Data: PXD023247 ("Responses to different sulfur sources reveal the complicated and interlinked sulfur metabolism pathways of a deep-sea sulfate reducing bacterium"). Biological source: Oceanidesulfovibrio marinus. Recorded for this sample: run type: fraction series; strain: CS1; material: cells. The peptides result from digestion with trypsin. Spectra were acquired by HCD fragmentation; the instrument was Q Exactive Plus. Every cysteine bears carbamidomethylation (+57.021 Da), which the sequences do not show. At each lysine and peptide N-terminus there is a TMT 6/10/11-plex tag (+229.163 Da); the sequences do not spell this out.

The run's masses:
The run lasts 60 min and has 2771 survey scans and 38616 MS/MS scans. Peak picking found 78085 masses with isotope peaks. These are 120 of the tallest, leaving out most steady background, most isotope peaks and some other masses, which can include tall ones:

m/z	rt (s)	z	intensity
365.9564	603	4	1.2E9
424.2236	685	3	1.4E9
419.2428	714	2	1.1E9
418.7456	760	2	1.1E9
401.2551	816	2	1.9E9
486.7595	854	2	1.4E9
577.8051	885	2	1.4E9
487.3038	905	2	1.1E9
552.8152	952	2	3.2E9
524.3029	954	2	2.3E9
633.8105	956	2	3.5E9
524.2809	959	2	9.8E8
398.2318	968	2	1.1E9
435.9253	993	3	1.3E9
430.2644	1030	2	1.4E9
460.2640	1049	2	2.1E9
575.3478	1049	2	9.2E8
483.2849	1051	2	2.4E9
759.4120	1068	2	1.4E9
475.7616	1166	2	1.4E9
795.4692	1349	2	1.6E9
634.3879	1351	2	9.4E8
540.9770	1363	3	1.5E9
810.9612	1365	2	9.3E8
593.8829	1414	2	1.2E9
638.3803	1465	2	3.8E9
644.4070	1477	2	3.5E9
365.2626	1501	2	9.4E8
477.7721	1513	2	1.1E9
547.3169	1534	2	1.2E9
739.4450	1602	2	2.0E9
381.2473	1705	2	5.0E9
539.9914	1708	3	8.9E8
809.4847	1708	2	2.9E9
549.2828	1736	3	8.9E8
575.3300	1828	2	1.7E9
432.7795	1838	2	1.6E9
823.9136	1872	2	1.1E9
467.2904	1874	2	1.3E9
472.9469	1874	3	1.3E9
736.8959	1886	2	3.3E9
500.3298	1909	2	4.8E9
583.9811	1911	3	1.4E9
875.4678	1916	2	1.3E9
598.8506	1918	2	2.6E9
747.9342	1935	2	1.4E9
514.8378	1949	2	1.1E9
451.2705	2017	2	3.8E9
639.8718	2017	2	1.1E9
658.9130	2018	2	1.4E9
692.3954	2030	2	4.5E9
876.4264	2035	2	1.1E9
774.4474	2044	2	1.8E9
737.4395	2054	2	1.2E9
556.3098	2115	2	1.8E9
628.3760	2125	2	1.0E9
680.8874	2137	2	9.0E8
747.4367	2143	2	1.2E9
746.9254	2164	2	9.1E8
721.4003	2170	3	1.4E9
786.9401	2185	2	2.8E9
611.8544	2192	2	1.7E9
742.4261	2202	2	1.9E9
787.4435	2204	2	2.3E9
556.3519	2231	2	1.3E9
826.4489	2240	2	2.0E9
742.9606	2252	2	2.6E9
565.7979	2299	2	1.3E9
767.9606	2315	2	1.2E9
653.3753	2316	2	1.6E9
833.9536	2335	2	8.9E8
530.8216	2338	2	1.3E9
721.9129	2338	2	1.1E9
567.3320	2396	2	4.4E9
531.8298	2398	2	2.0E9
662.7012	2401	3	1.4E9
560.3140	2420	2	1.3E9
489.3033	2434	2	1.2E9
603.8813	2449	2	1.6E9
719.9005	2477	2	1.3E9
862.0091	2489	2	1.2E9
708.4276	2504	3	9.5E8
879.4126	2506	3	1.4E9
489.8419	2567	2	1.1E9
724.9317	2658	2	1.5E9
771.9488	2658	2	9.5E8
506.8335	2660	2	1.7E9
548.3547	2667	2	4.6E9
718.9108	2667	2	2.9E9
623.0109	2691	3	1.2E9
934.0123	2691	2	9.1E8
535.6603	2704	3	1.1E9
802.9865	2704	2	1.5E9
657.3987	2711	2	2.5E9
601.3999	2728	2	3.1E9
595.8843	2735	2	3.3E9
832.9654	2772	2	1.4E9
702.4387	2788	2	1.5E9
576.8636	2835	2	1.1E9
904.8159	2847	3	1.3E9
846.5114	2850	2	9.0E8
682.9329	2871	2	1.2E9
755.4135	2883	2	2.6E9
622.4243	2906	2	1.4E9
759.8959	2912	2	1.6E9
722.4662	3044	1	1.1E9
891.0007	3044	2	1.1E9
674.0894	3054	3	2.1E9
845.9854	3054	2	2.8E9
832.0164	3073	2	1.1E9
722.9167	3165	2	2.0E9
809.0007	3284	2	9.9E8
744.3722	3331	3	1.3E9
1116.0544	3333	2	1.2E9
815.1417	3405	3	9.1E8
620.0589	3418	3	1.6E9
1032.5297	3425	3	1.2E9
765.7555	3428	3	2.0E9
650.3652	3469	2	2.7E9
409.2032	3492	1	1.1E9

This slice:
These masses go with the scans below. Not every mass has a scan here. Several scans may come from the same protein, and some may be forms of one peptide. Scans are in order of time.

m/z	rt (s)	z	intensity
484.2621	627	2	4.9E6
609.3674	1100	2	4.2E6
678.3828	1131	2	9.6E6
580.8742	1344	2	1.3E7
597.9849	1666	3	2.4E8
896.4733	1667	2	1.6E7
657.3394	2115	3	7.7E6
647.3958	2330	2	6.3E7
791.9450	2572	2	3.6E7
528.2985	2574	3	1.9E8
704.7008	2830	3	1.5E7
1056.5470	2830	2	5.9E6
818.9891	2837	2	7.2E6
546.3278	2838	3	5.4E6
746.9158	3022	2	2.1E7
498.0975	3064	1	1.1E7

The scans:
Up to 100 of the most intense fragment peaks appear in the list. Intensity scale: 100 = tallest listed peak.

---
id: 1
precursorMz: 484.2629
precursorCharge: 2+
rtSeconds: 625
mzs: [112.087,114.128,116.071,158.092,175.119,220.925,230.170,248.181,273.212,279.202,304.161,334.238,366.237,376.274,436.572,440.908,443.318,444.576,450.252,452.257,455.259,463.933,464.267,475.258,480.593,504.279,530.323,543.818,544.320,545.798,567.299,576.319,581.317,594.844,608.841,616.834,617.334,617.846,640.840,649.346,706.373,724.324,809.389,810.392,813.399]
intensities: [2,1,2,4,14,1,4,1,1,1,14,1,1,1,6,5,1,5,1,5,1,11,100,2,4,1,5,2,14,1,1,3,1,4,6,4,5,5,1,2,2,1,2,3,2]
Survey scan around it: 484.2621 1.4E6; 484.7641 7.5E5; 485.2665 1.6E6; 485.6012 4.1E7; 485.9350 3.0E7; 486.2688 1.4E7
Peak identities:
- 175.119: y1
- 230.170: whole tag
- 158.092: y1-NH3
- 112.087: imm(R-NH3)
- 649.346: b5
- 475.258: precursor-H2O^2
- 706.373: b6
Best match: GGTFGGSR 0.65; alternatively another sequence or form 0.35

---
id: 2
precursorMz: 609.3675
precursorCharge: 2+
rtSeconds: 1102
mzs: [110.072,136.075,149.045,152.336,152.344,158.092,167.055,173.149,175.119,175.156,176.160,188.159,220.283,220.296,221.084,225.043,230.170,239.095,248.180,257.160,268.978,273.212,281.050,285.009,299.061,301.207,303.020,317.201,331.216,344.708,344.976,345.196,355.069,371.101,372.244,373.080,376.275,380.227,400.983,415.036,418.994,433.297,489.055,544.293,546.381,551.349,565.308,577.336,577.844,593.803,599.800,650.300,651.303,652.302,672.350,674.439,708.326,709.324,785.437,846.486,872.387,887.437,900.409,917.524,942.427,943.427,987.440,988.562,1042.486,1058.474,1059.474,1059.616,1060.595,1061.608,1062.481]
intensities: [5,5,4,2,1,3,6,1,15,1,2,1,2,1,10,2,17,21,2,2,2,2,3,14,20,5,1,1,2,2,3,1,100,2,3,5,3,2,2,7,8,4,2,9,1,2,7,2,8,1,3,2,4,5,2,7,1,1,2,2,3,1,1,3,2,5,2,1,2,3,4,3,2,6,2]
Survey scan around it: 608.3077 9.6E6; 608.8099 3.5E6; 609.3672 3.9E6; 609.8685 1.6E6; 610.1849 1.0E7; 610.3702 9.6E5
Peak identities:
- 230.170: whole tag
- 544.293: b4
- 674.439: y4
- 301.207: b1
- 433.297: y2
- 372.244: b2
- 917.524: y7
- 376.275: y1
- 273.212: a1
- 846.486: y6
- 672.350: b5
- 785.437: b6
- 546.381: y3
Best match: AAGDQLGK 0.90

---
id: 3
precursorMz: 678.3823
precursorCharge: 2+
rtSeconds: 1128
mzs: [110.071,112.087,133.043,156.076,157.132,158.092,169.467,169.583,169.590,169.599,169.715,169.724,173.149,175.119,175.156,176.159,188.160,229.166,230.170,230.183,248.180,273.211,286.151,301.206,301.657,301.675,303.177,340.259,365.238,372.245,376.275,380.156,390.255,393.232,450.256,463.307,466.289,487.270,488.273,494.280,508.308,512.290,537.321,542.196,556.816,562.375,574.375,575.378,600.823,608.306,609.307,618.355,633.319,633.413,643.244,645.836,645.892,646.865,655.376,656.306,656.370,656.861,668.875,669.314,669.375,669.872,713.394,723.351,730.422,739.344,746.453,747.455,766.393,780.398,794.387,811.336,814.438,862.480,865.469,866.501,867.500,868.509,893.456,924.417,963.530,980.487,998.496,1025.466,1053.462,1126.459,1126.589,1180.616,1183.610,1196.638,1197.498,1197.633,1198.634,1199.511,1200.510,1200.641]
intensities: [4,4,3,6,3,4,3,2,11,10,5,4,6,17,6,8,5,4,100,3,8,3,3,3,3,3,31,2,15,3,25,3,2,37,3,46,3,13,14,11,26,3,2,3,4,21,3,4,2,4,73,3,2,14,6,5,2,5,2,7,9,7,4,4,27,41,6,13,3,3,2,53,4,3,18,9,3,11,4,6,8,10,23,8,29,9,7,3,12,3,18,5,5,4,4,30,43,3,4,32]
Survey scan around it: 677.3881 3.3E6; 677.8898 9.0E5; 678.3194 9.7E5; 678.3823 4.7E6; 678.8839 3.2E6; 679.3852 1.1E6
Peak identities:
- 230.170: whole tag
- 609.307: b3
- 747.455: y5
- 463.307: y2
- 669.872: precursor-NH3^2
- 393.232: b1
- 963.530: y7
- 669.375: precursor-H2O^2
- 376.275: y1
- 893.456: b6
- 562.375: y3
- 794.387: b5
- 365.238: a1
- 633.413: y4
- 723.351: b4
- 494.280: b2
- 862.480: y6
- 980.487: b7
- 766.393: a5
- 730.422: y5-NH3
- 466.289: a2
Best match: YTDNAVSK 0.99

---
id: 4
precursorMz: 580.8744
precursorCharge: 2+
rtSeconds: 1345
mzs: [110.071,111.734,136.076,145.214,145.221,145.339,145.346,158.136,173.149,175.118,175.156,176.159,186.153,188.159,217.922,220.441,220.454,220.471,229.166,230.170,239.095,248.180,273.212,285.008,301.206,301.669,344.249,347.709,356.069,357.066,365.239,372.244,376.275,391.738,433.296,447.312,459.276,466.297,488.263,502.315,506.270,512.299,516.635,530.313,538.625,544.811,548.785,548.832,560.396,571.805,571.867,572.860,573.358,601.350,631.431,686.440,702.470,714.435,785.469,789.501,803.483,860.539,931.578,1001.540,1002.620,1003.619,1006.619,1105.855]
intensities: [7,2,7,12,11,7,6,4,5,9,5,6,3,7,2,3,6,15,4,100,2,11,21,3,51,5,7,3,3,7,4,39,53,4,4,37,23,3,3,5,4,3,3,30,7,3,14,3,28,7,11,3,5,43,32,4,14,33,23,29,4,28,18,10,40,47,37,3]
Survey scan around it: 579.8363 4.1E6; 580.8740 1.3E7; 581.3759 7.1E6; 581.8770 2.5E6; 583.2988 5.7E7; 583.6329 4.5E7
Peak identities:
- 230.170: whole tag
- 376.275: y1
- 301.206: b1
- 601.350: b5
- 372.244: b2
- 447.312: y2
- 714.435: b6
- 631.431: y4
- 530.313: b4
- 789.501: y6
- 560.396: y3
- 860.539: y7
- 459.276: b3
- 785.469: b7
- 273.212: a1
- 702.470: y5
- 571.867: precursor-H2O^2
- 344.249: a2
- 502.315: a4
- 573.358: a5
- 686.440: a6
- 512.299: b4-H2O
Best match: AASAALAK 0.99

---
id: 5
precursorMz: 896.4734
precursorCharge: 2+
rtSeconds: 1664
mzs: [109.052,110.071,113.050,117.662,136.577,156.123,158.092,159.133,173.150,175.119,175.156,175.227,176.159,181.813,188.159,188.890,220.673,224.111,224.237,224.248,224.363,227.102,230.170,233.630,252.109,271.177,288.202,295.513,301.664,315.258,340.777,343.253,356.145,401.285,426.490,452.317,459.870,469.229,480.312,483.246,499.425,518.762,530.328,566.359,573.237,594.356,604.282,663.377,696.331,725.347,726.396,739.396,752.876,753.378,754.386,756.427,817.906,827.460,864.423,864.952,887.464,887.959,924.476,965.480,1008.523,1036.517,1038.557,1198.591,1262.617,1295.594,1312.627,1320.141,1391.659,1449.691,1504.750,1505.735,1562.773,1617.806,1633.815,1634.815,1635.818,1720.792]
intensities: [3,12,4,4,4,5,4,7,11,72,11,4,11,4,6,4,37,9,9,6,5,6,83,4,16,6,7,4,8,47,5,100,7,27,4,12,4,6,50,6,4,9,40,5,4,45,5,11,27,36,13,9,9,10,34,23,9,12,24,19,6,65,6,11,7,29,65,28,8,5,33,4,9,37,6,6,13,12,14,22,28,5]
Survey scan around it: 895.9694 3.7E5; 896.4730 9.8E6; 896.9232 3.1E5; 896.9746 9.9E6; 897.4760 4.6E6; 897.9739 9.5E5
Peak identities:
- 343.253: b1
- 230.170: whole tag
- 175.119: y1
- 1038.557: y9
- 887.959: precursor-NH3^2
- 480.312: b2
- 315.258: a1
- 594.356: b3
- 530.328: y4
- 1449.691: y12
- 725.347: y12^2
- 754.386: b4
- 1312.627: y11
- 1036.517: b7
- 1198.591: y10
- 401.285: y3
- 696.331: b10^2
- 756.427: y6
- 252.109: int(HN)
- 1617.806: b12
- 827.460: y7
- 110.071: imm(H)
- 452.317: a2
- 965.480: b6
- 753.378: b11^2 isotope
- 739.396: y6-NH3
- 518.762: b7^2
- 752.876: b11^2
- 1391.659: b10
- 224.111: int(HN-CO)
- 1262.617: b9
- 1008.523: a7
- 356.145: int(PEE)
- 288.202: y2
- 1504.750: b11
- 271.177: y2-NH3
- 924.476: y8-NH3
- 469.229: int(PEEL)
- 227.102: int(PE)
- 887.464: precursor-H2O^2
- 483.246: b6^2
- 566.359: a3
- 1295.594: y11-NH3
- 158.092: y1-NH3
Best match: LHNCPNAPEELLR 0.99

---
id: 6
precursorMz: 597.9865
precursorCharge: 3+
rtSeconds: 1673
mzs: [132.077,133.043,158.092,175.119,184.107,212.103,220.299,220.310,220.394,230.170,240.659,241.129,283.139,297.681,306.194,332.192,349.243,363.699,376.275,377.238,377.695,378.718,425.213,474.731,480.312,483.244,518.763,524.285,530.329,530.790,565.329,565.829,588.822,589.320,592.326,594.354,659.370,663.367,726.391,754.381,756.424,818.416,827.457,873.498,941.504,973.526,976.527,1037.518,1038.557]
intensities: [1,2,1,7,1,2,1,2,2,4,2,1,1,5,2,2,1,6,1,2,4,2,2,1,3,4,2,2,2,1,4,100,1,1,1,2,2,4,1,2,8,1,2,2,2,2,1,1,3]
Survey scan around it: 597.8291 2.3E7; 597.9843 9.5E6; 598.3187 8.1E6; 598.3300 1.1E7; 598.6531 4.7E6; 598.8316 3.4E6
Same neutral mass as scan 5, at another charge and at about the same time. Recurring here: that scan's b4, b6^2, b7^2, y1, y4, y6, y7 and y9.
Peak identities:
- 756.424: y6
- 175.119: y1
- 297.681: b3^2
- 483.244: b6^2
- 377.695: b4^2
- 230.170: whole tag
- 1038.557: y9
- 480.312: b2
- 594.354: b3
- 754.381: b4
- 518.763: b7^2
- 827.457: y7
- 941.504: y8
- 378.718: y6^2
- 530.329: y4
- 240.659: b2^2
- 659.370: y5
- 133.043: imm(C(cam))
- 283.139: int(PNA)
- 726.391: a4
- 158.092: y1-NH3
- 474.731: b6-NH3^2
Best match: LHNCPNAPEELLR 0.99
Probable second peptide in the scan: FTNAPLM[+15.9949]R, 2+, precursor 597.83. Ions: b3 592.326, b4 663.367, y7 818.416, b6 873.498

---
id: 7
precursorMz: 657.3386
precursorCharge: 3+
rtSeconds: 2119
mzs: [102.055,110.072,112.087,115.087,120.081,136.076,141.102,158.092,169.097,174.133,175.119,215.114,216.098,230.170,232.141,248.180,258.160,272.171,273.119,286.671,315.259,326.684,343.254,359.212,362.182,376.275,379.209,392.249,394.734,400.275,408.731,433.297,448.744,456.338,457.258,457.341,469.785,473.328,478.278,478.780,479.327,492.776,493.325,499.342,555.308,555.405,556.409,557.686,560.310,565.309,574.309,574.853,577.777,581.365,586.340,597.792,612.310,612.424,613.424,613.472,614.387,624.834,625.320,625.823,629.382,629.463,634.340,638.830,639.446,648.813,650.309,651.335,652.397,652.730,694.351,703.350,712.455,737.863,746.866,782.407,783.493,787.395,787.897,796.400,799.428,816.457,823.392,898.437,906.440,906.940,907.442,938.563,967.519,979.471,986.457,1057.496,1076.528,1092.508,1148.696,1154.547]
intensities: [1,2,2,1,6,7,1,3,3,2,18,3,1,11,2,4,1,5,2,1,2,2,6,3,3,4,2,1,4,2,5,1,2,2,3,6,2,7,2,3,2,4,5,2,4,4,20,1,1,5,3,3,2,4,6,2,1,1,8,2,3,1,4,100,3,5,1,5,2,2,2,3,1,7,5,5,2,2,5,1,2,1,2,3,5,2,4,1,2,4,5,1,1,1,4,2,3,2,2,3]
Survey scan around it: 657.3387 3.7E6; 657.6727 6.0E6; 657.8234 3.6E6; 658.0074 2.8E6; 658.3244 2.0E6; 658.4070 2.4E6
Peak identities:
- 175.119: y1
- 230.170: whole tag
- 136.076: imm(Y)
- 120.081: imm(F)
- 565.309: y5
- 746.866: b11^2
- 799.428: b5-NH3
- 694.351: y6
- 703.350: b10^2
- 408.731: b5^2
- 638.830: b9^2
- 986.457: y8
- 823.392: y7
- 492.776: b7^2
- 555.308: b3-NH3
- 574.309: b8^2
- 158.092: y1-NH3
- 1154.547: y10
- 359.212: b1
- 796.400: b12^2
- 457.258: b6^2
- 651.335: precursor-H2O^3
- 362.182: y3-NH3
- 215.114: y2-NH3
- 1057.496: y9
- 737.863: b11-H2O^2
- 577.777: y10^2
- 326.684: b4-NH3^2
- 379.209: y3
- 478.278: y4
- 112.087: imm(R-NH3)
- 448.744: b6-NH3^2
- 232.141: y2
- 816.457: b5
- 787.897: b12-H2O^2 isotope
- 898.437: b14^2
- 258.160: b2^2
- 286.671: b3^2
- 102.055: imm(E)
- 787.395: b12-H2O^2
- 967.519: b7-NH3
Best match: ERGPFPAYEESVFGR 0.99

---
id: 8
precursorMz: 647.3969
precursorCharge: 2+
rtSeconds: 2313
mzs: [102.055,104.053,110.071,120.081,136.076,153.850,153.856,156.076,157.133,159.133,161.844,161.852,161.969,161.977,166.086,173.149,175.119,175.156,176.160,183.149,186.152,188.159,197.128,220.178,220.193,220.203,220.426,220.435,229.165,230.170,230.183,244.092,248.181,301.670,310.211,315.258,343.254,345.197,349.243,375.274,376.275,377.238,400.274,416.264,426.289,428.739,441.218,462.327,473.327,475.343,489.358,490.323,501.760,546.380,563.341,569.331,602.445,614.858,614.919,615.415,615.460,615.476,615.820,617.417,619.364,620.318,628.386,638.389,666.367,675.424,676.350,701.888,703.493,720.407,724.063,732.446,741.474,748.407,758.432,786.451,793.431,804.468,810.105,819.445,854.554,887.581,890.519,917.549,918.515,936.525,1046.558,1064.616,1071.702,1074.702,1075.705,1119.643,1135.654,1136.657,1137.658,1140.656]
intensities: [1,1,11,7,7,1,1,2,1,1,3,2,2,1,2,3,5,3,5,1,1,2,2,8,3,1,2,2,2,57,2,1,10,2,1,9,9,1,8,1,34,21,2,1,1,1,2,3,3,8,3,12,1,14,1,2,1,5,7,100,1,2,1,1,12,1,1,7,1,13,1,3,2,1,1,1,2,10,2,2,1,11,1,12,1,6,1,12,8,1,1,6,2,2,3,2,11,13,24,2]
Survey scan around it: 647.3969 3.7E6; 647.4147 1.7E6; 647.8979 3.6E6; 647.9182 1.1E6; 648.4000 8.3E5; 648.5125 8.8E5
Peak identities:
- 230.170: whole tag
- 376.275: y1
- 377.238: b1
- 546.380: y3
- 675.424: y4
- 917.549: y6
- 819.445: b5
- 619.364: b3
- 490.323: b2
- 804.468: y5
- 748.407: b4
- 349.243: a1
- 475.343: y2
- 918.515: b6
- 638.389: precursor-H2O^2
- 120.081: imm(F)
- 462.327: a2
- 786.451: y5-H2O
- 720.407: a4
- 102.055: imm(E)
- 890.519: a6
Best match: FLEEAVK 0.99

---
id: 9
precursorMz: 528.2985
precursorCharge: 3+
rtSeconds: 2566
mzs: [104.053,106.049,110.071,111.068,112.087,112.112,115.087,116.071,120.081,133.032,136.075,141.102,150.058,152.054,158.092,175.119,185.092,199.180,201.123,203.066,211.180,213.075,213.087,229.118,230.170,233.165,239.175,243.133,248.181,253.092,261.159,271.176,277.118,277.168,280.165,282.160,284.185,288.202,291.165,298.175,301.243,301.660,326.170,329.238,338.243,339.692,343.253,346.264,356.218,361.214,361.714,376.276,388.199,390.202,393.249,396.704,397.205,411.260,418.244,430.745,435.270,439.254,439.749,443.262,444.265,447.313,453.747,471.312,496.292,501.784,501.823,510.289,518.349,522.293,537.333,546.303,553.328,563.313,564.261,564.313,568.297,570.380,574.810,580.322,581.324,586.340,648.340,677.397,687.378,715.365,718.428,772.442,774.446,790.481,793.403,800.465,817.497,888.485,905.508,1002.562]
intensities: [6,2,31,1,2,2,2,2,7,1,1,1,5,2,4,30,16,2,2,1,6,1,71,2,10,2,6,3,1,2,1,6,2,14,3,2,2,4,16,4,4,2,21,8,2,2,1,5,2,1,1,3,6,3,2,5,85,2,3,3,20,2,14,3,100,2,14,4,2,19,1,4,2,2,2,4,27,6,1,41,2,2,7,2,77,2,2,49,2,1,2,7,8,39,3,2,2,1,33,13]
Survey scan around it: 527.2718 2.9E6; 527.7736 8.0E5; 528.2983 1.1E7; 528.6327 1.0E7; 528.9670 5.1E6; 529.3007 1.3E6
Peak identities:
- 444.265: b2
- 397.205: b5^2
- 581.324: b3
- 213.087: int(PD)
- 677.397: y5
- 564.313: y4
- 790.481: y6
- 905.508: y7
- 110.071: imm(H)
- 175.119: y1
- 553.328: a3
- 326.170: int(PDI)
- 435.270: y3
- 501.784: y8^2
- 291.165: b3^2
- 185.092: int(PD-CO)
- 453.747: b6^2
- 1002.562: y8
- 230.170: whole tag
- 329.238: b1
- 574.810: b8^2
- 120.081: imm(F)
- 271.176: y2-NH3
- 388.199: b5-H2O^2
- 563.313: b3-H2O
- 288.202: y2
- 158.092: y1-NH3
- 510.289: b7^2
- 301.243: a1
- 546.303: y4-H2O
- 243.133: int(IE)
- 793.403: b5
- 390.202: int(IEF)
- 418.244: y3-NH3
- 522.293: precursor-H2O^3
- 439.254: int(PDII)
- 233.165: int(FI-CO)
- 648.340: b9^2
- 112.087: imm(R-NH3)
- 568.297: int(PDIIE)
- 282.160: b3-H2O^2
- 339.692: b4^2
- 229.118: int(DI)
- 277.118: int(EF)
- 201.123: int(DI-CO)
- 356.218: int(IIE)
- 253.092: int(DH)
- 715.365: int(PDIIEF)
- 261.159: int(FI)
Best match: VDHPDIIEFIR 0.99

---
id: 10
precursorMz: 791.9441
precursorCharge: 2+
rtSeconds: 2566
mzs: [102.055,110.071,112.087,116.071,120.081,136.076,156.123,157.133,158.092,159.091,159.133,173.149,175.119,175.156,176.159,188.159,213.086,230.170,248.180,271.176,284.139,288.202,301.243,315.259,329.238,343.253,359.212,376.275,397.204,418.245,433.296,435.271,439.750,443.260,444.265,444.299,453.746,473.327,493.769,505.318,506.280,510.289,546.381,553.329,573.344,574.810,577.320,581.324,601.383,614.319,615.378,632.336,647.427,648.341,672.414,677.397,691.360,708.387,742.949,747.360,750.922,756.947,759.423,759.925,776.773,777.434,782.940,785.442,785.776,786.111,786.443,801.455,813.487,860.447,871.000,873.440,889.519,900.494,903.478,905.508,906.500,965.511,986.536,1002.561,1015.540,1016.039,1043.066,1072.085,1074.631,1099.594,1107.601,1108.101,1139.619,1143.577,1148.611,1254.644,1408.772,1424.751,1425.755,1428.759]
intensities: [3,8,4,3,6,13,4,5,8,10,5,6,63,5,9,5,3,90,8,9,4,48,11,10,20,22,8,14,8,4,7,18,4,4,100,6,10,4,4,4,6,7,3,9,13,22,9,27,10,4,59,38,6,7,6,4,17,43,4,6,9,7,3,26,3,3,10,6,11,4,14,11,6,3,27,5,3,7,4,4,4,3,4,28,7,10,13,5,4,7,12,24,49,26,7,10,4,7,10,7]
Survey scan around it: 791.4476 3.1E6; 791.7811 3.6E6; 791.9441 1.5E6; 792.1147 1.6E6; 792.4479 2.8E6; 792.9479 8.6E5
The same neutral mass as scan 9, in a different charge state and at about the same time. Recurring here: scan 9's b8^2, b9^2, y1, y2, y3, y5, y7 and y8.
Peak identities:
- 444.265: b2
- 230.170: whole tag
- 175.119: y1
- 1139.619: y9
- 288.202: y2
- 1002.561: y8
- 581.324: b3
- 574.810: b8^2
- 329.238: b1
- 435.271: y3
- 301.243: a1
- 782.940: precursor-H2O^2
- 453.746: b6^2
- 1254.644: y10
- 271.176: y2-NH3
- 553.329: a3
- 397.204: b5^2
- 158.092: y1-NH3
- 110.071: imm(H)
- 510.289: b7^2
- 648.341: b9^2
- 1148.611: b8
- 120.081: imm(F)
- 905.508: y7
- 1408.772: b10
- 418.245: y3-NH3
- 677.397: y5
- 112.087: imm(R-NH3)
- 102.055: imm(E)
Best match: VDHPDIIEFIR 0.99

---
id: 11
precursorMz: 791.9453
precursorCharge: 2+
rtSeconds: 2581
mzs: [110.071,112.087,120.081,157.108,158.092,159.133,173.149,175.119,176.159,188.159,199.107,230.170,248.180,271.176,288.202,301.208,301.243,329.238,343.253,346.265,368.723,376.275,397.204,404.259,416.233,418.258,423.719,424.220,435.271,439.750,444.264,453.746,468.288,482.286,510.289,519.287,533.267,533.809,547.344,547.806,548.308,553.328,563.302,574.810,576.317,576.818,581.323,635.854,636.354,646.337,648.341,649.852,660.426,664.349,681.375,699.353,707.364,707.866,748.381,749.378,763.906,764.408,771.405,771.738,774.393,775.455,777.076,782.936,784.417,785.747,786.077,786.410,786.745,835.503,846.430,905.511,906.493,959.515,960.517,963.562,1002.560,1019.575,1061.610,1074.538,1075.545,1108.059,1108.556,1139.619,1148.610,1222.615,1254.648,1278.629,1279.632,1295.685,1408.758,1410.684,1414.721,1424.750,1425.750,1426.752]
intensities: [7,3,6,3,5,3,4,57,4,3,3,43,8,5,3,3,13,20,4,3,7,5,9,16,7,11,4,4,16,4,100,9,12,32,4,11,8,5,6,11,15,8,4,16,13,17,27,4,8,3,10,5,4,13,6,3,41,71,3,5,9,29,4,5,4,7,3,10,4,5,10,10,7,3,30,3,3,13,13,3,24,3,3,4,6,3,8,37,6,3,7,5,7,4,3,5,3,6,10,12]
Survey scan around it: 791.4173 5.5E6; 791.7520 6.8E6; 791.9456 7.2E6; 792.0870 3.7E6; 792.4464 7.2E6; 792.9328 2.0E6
Same neutral mass as scan 9, in a different charge state and at about the same time. The peaks in common include that scan's b7^2, b8^2, b9^2, y1, y2, y3, y7 and y8.
Peak identities:
- 444.264: b2
- 175.119: y1
- 230.170: whole tag
- 1139.619: y9
- 581.323: b3
- 1002.560: y8
- 329.238: b1
- 435.271: y3
- 574.810: b8^2
- 301.243: a1
- 648.341: b9^2
- 782.936: precursor-H2O^2
- 453.746: b6^2
- 397.204: b5^2
- 553.328: a3
- 1254.648: y10
- 110.071: imm(H)
- 120.081: imm(F)
- 1148.610: b8
- 271.176: y2-NH3
- 158.092: y1-NH3
- 510.289: b7^2
- 1295.685: b9
- 1408.758: b10
- 288.202: y2
- 112.087: imm(R-NH3)
- 1019.575: b7
- 906.493: b6
- 905.511: y7
- 157.108: y1-H2O
Best match: VDHPDIIEFIR 0.99

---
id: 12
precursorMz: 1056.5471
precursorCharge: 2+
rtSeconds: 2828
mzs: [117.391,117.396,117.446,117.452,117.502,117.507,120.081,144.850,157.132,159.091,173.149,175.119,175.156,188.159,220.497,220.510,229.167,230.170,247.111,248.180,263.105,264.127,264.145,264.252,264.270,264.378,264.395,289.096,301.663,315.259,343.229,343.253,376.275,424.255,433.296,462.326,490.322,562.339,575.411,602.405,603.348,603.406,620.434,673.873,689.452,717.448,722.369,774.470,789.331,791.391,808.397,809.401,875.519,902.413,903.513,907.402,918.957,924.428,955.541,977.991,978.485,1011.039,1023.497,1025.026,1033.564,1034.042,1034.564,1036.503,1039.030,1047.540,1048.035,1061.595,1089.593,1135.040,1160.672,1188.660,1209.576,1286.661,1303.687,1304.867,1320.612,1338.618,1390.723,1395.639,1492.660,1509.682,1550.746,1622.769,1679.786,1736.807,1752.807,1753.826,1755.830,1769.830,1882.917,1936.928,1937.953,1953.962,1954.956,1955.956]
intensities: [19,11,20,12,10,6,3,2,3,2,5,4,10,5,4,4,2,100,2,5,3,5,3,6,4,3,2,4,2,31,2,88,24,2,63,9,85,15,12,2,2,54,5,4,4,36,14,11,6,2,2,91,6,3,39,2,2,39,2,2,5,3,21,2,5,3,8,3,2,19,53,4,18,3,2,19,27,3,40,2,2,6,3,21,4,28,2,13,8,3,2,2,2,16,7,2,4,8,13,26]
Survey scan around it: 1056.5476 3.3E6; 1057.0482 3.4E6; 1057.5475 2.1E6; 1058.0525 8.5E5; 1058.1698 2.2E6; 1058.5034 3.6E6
Peak identities:
- 230.170: whole tag
- 809.401: y5
- 343.253: b1
- 490.322: b2
- 433.296: y2
- 603.406: b3
- 1048.035: precursor-NH3^2
- 1303.687: b9
- 903.513: b6
- 924.428: y6
- 717.448: b4
- 315.259: a1
- 1509.682: y11
- 1209.576: y8
- 376.275: y1
- 1023.497: y7
- 1395.639: y10
- 1188.660: b8
- 1047.540: precursor-H2O^2
- 1089.593: b7
- 1769.830: y13
- 562.339: y3
- 722.369: y4
- 1622.769: y12
- 575.411: a3
- 774.470: b5
- 462.326: a2
- 1679.786: b12
- 1338.618: y9
- 875.519: a6
- 1061.595: a7
- 689.452: a4
- 1492.660: y11-NH3
- 120.081: imm(F)
- 1286.661: b9-NH3
- 1390.723: b10
- 1736.807: b13
- 791.391: y5-H2O
- 1550.746: b11
- 159.091: imm(W)
- 907.402: y6-NH3
- 1160.672: a8
- 1752.807: y13-NH3
- 1320.612: y9-H2O
Best match: LFINGEWVDSCEGK 0.99

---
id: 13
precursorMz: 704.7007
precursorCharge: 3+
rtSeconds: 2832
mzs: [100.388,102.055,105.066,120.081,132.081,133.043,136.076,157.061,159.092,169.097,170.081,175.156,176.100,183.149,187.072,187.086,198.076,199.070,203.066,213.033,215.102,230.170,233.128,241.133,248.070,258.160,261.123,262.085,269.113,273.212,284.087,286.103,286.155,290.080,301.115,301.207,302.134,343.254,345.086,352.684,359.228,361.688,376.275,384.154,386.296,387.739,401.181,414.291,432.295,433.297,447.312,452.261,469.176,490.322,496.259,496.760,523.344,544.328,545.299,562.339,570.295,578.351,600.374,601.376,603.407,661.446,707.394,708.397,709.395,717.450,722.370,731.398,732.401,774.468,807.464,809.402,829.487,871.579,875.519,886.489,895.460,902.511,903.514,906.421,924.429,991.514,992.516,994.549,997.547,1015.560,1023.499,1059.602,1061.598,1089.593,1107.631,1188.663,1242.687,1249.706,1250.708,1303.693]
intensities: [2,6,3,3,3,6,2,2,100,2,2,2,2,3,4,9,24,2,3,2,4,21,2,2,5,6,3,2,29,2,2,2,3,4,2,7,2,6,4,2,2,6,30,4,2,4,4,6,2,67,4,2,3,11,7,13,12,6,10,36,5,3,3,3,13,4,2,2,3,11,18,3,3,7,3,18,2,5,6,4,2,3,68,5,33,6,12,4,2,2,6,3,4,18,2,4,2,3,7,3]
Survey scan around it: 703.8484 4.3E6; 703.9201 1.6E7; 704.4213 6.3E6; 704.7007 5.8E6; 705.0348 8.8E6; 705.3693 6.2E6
The same neutral mass as scan 12, at another charge and at about the same time. Shared peaks include that scan's b9, y1, y2, y3, y4, y5, y6 and y7.
Peak identities:
- 159.092: imm(W)
- 903.514: b6
- 433.297: y2
- 562.339: y3
- 924.429: y6
- 376.275: y1
- 230.170: whole tag
- 1089.593: b7
- 809.402: y5
- 722.370: y4
- 603.407: b3
- 490.322: b2
- 717.450: b4
- 774.468: b5
- 258.160: int(WV-CO)
- 133.043: imm(C(cam))
- 1023.499: y7
- 361.688: y4^2
- 875.519: a6
- 544.328: y3-H2O
- 102.055: imm(E)
- 343.254: b1
- 906.421: y6-H2O
- 248.070: int(SC)
- 215.102: int(VD)
- 401.181: int(WVD)
- 1061.598: a7
- 187.072: int(GE)
- 886.489: b6-NH3
- 1188.663: b8
- 290.080: int(CE)
- 1303.693: b9
- 203.066: int(DS)
- 120.081: imm(F)
- 286.155: int(WV)
- 352.684: y4-H2O^2
- 301.115: int(NGE)
- 302.134: int(VDS)
- 262.085: int(CE-CO)
Best match: LFINGEWVDSCEGK 0.99
Probable second peptide in the scan: LLTDQGGTVQPITLAK, 3+, precursor 705.09. Ions: y2 447.312, y4 661.446, y6 871.579, b8 1015.560, b10 1242.687

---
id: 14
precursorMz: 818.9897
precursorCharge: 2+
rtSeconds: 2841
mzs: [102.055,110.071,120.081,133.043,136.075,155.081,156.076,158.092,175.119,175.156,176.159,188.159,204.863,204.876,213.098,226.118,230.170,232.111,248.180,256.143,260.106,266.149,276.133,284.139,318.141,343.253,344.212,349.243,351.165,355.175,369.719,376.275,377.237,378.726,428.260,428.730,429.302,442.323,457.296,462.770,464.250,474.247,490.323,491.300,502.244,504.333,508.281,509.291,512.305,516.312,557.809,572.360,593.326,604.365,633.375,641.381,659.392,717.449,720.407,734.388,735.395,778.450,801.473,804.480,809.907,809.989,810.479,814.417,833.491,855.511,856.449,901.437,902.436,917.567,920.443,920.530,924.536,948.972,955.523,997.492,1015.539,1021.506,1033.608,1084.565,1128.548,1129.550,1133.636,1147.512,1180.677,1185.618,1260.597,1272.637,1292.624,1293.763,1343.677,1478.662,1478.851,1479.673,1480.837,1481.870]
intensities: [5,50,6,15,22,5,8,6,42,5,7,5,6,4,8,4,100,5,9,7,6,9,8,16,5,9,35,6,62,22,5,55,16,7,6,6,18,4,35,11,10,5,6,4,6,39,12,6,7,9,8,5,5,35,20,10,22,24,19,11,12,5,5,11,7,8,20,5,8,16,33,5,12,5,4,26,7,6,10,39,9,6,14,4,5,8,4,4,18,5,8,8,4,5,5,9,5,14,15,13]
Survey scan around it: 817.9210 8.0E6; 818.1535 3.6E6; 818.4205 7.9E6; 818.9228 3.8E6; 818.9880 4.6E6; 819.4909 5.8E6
Peak identities:
- 230.170: whole tag
- 376.275: y1
- 504.333: y2
- 344.212: b1
- 457.296: b2
- 604.365: b3
- 920.530: y6
- 717.449: b4
- 810.479: precursor-NH3^2
- 633.375: y3
- 720.407: y4
- 429.302: a2
- 1180.677: y8
- 1033.608: y7
- 804.480: b5
- 833.491: y5
- 120.081: imm(F)
- 917.567: b6
- 1293.763: y9
- 102.055: imm(E)
- 1133.636: b8
Best match: NIFISLSEQK 0.99

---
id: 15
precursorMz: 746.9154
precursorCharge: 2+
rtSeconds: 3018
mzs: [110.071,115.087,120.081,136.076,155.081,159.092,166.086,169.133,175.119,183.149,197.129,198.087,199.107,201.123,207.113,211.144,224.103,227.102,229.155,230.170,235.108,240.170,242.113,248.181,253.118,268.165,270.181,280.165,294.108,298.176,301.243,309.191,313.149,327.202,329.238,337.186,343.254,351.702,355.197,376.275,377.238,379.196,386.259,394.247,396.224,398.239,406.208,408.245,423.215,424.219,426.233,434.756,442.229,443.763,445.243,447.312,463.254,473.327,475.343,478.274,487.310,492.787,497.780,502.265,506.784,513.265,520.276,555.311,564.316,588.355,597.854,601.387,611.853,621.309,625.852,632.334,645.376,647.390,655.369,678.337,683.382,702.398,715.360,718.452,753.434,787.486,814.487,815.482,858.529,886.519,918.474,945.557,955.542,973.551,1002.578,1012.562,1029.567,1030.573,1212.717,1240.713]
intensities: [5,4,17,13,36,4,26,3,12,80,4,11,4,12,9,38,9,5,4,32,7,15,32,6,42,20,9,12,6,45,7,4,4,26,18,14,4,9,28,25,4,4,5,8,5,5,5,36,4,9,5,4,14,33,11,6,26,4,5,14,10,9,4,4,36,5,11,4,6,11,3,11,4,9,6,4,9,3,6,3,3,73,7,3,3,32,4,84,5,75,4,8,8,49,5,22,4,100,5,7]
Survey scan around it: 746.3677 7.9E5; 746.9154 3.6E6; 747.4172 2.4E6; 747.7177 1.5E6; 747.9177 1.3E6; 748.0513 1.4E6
Peak identities:
- 1030.573: b10
- 815.482: b7
- 183.149: int(PL-CO)
- 886.519: b8
- 702.398: b6
- 973.551: b9
- 298.176: int(PLS)
- 253.118: y2
- 211.144: int(PL)
- 155.081: int(GP)
- 242.113: int(SGP)
- 230.170: whole tag
- 787.486: a7
- 355.197: int(SGPL)
- 463.254: y4
- 166.086: y1
- 1012.562: b10-H2O
- 268.165: int(GPL)
- 329.238: b1
- 120.081: imm(F)
- 201.123: int(LS)
- 280.165: int(PLS-H2O)
- 588.355: b4
- 445.243: y4-H2O
- 520.276: y5
- 487.310: b3
- 645.376: b5
- 224.103: int(SGP-H2O)
- 945.557: a9
- 955.542: b9-H2O
- 1240.713: b12
- 235.108: y2-H2O
- 301.243: a1
- 858.529: a8
- 386.259: b2
- 1212.717: a12
- 1002.578: a10
- 502.265: y5-H2O
- 313.149: int(ASGP)
Best match: VGTTGGIASGPLSF 0.99

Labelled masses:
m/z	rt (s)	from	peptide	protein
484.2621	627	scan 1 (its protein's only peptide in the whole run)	GGTFGGSR (uncertain)	Glycosyltransferase (A0ABX6NML0), if the peptide is right (rests on one peptide)
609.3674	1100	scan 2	AAGDQLGK	Aldehyde dehydrogenase (A0ABX6NFZ2)
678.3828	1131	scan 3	YTDNAVSK	Vitamin B12-dependent ribonucleotide reductase (A0ABX6NL09)
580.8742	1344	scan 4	AASAALAK	Vitamin B12-dependent ribonucleotide reductase (A0ABX6NL09)
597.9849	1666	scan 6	LHNCPNAPEELLR	Vitamin B12-dependent ribonucleotide reductase (A0ABX6NL09)
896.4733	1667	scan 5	LHNCPNAPEELLR	Vitamin B12-dependent ribonucleotide reductase (A0ABX6NL09)
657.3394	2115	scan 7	ERGPFPAYEESVFGR	Vitamin B12-dependent ribonucleotide reductase (A0ABX6NL09)
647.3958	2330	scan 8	FLEEAVK	Aldehyde dehydrogenase (A0ABX6NFZ2)
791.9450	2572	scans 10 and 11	VDHPDIIEFIR	Vitamin B12-dependent ribonucleotide reductase (A0ABX6NL09)
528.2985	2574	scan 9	VDHPDIIEFIR	Vitamin B12-dependent ribonucleotide reductase (A0ABX6NL09)
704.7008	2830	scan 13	LFINGEWVDSCEGK	Aldehyde dehydrogenase (A0ABX6NFZ2)
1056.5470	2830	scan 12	LFINGEWVDSCEGK	Aldehyde dehydrogenase (A0ABX6NFZ2)
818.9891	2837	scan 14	NIFISLSEQK	Aldehyde dehydrogenase (A0ABX6NFZ2)
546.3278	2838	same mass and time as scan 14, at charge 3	NIFISLSEQK	Aldehyde dehydrogenase (A0ABX6NFZ2)
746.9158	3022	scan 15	VGTTGGIASGPLSF	Vitamin B12-dependent ribonucleotide reductase (A0ABX6NL09)
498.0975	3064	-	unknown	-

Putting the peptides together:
- Scans 2, 8, 12, 13 and 14: 4 peptides of Aldehyde dehydrogenase (E8L03_11520, A0ABX6NFZ2). These scans cover residues 11-24, 302-308, 358-365 and 478-487 of its 491 residues.
- Scans 3, 4, 5, 6, 7, 9, 10, 11 and 15: 6 peptides of Vitamin B12-dependent ribonucleotide reductase (E8L03_14410, A0ABX6NL09). These scans cover residues 144-157, 184-194, 396-418, 500-512 and 535-542 of its 753 residues.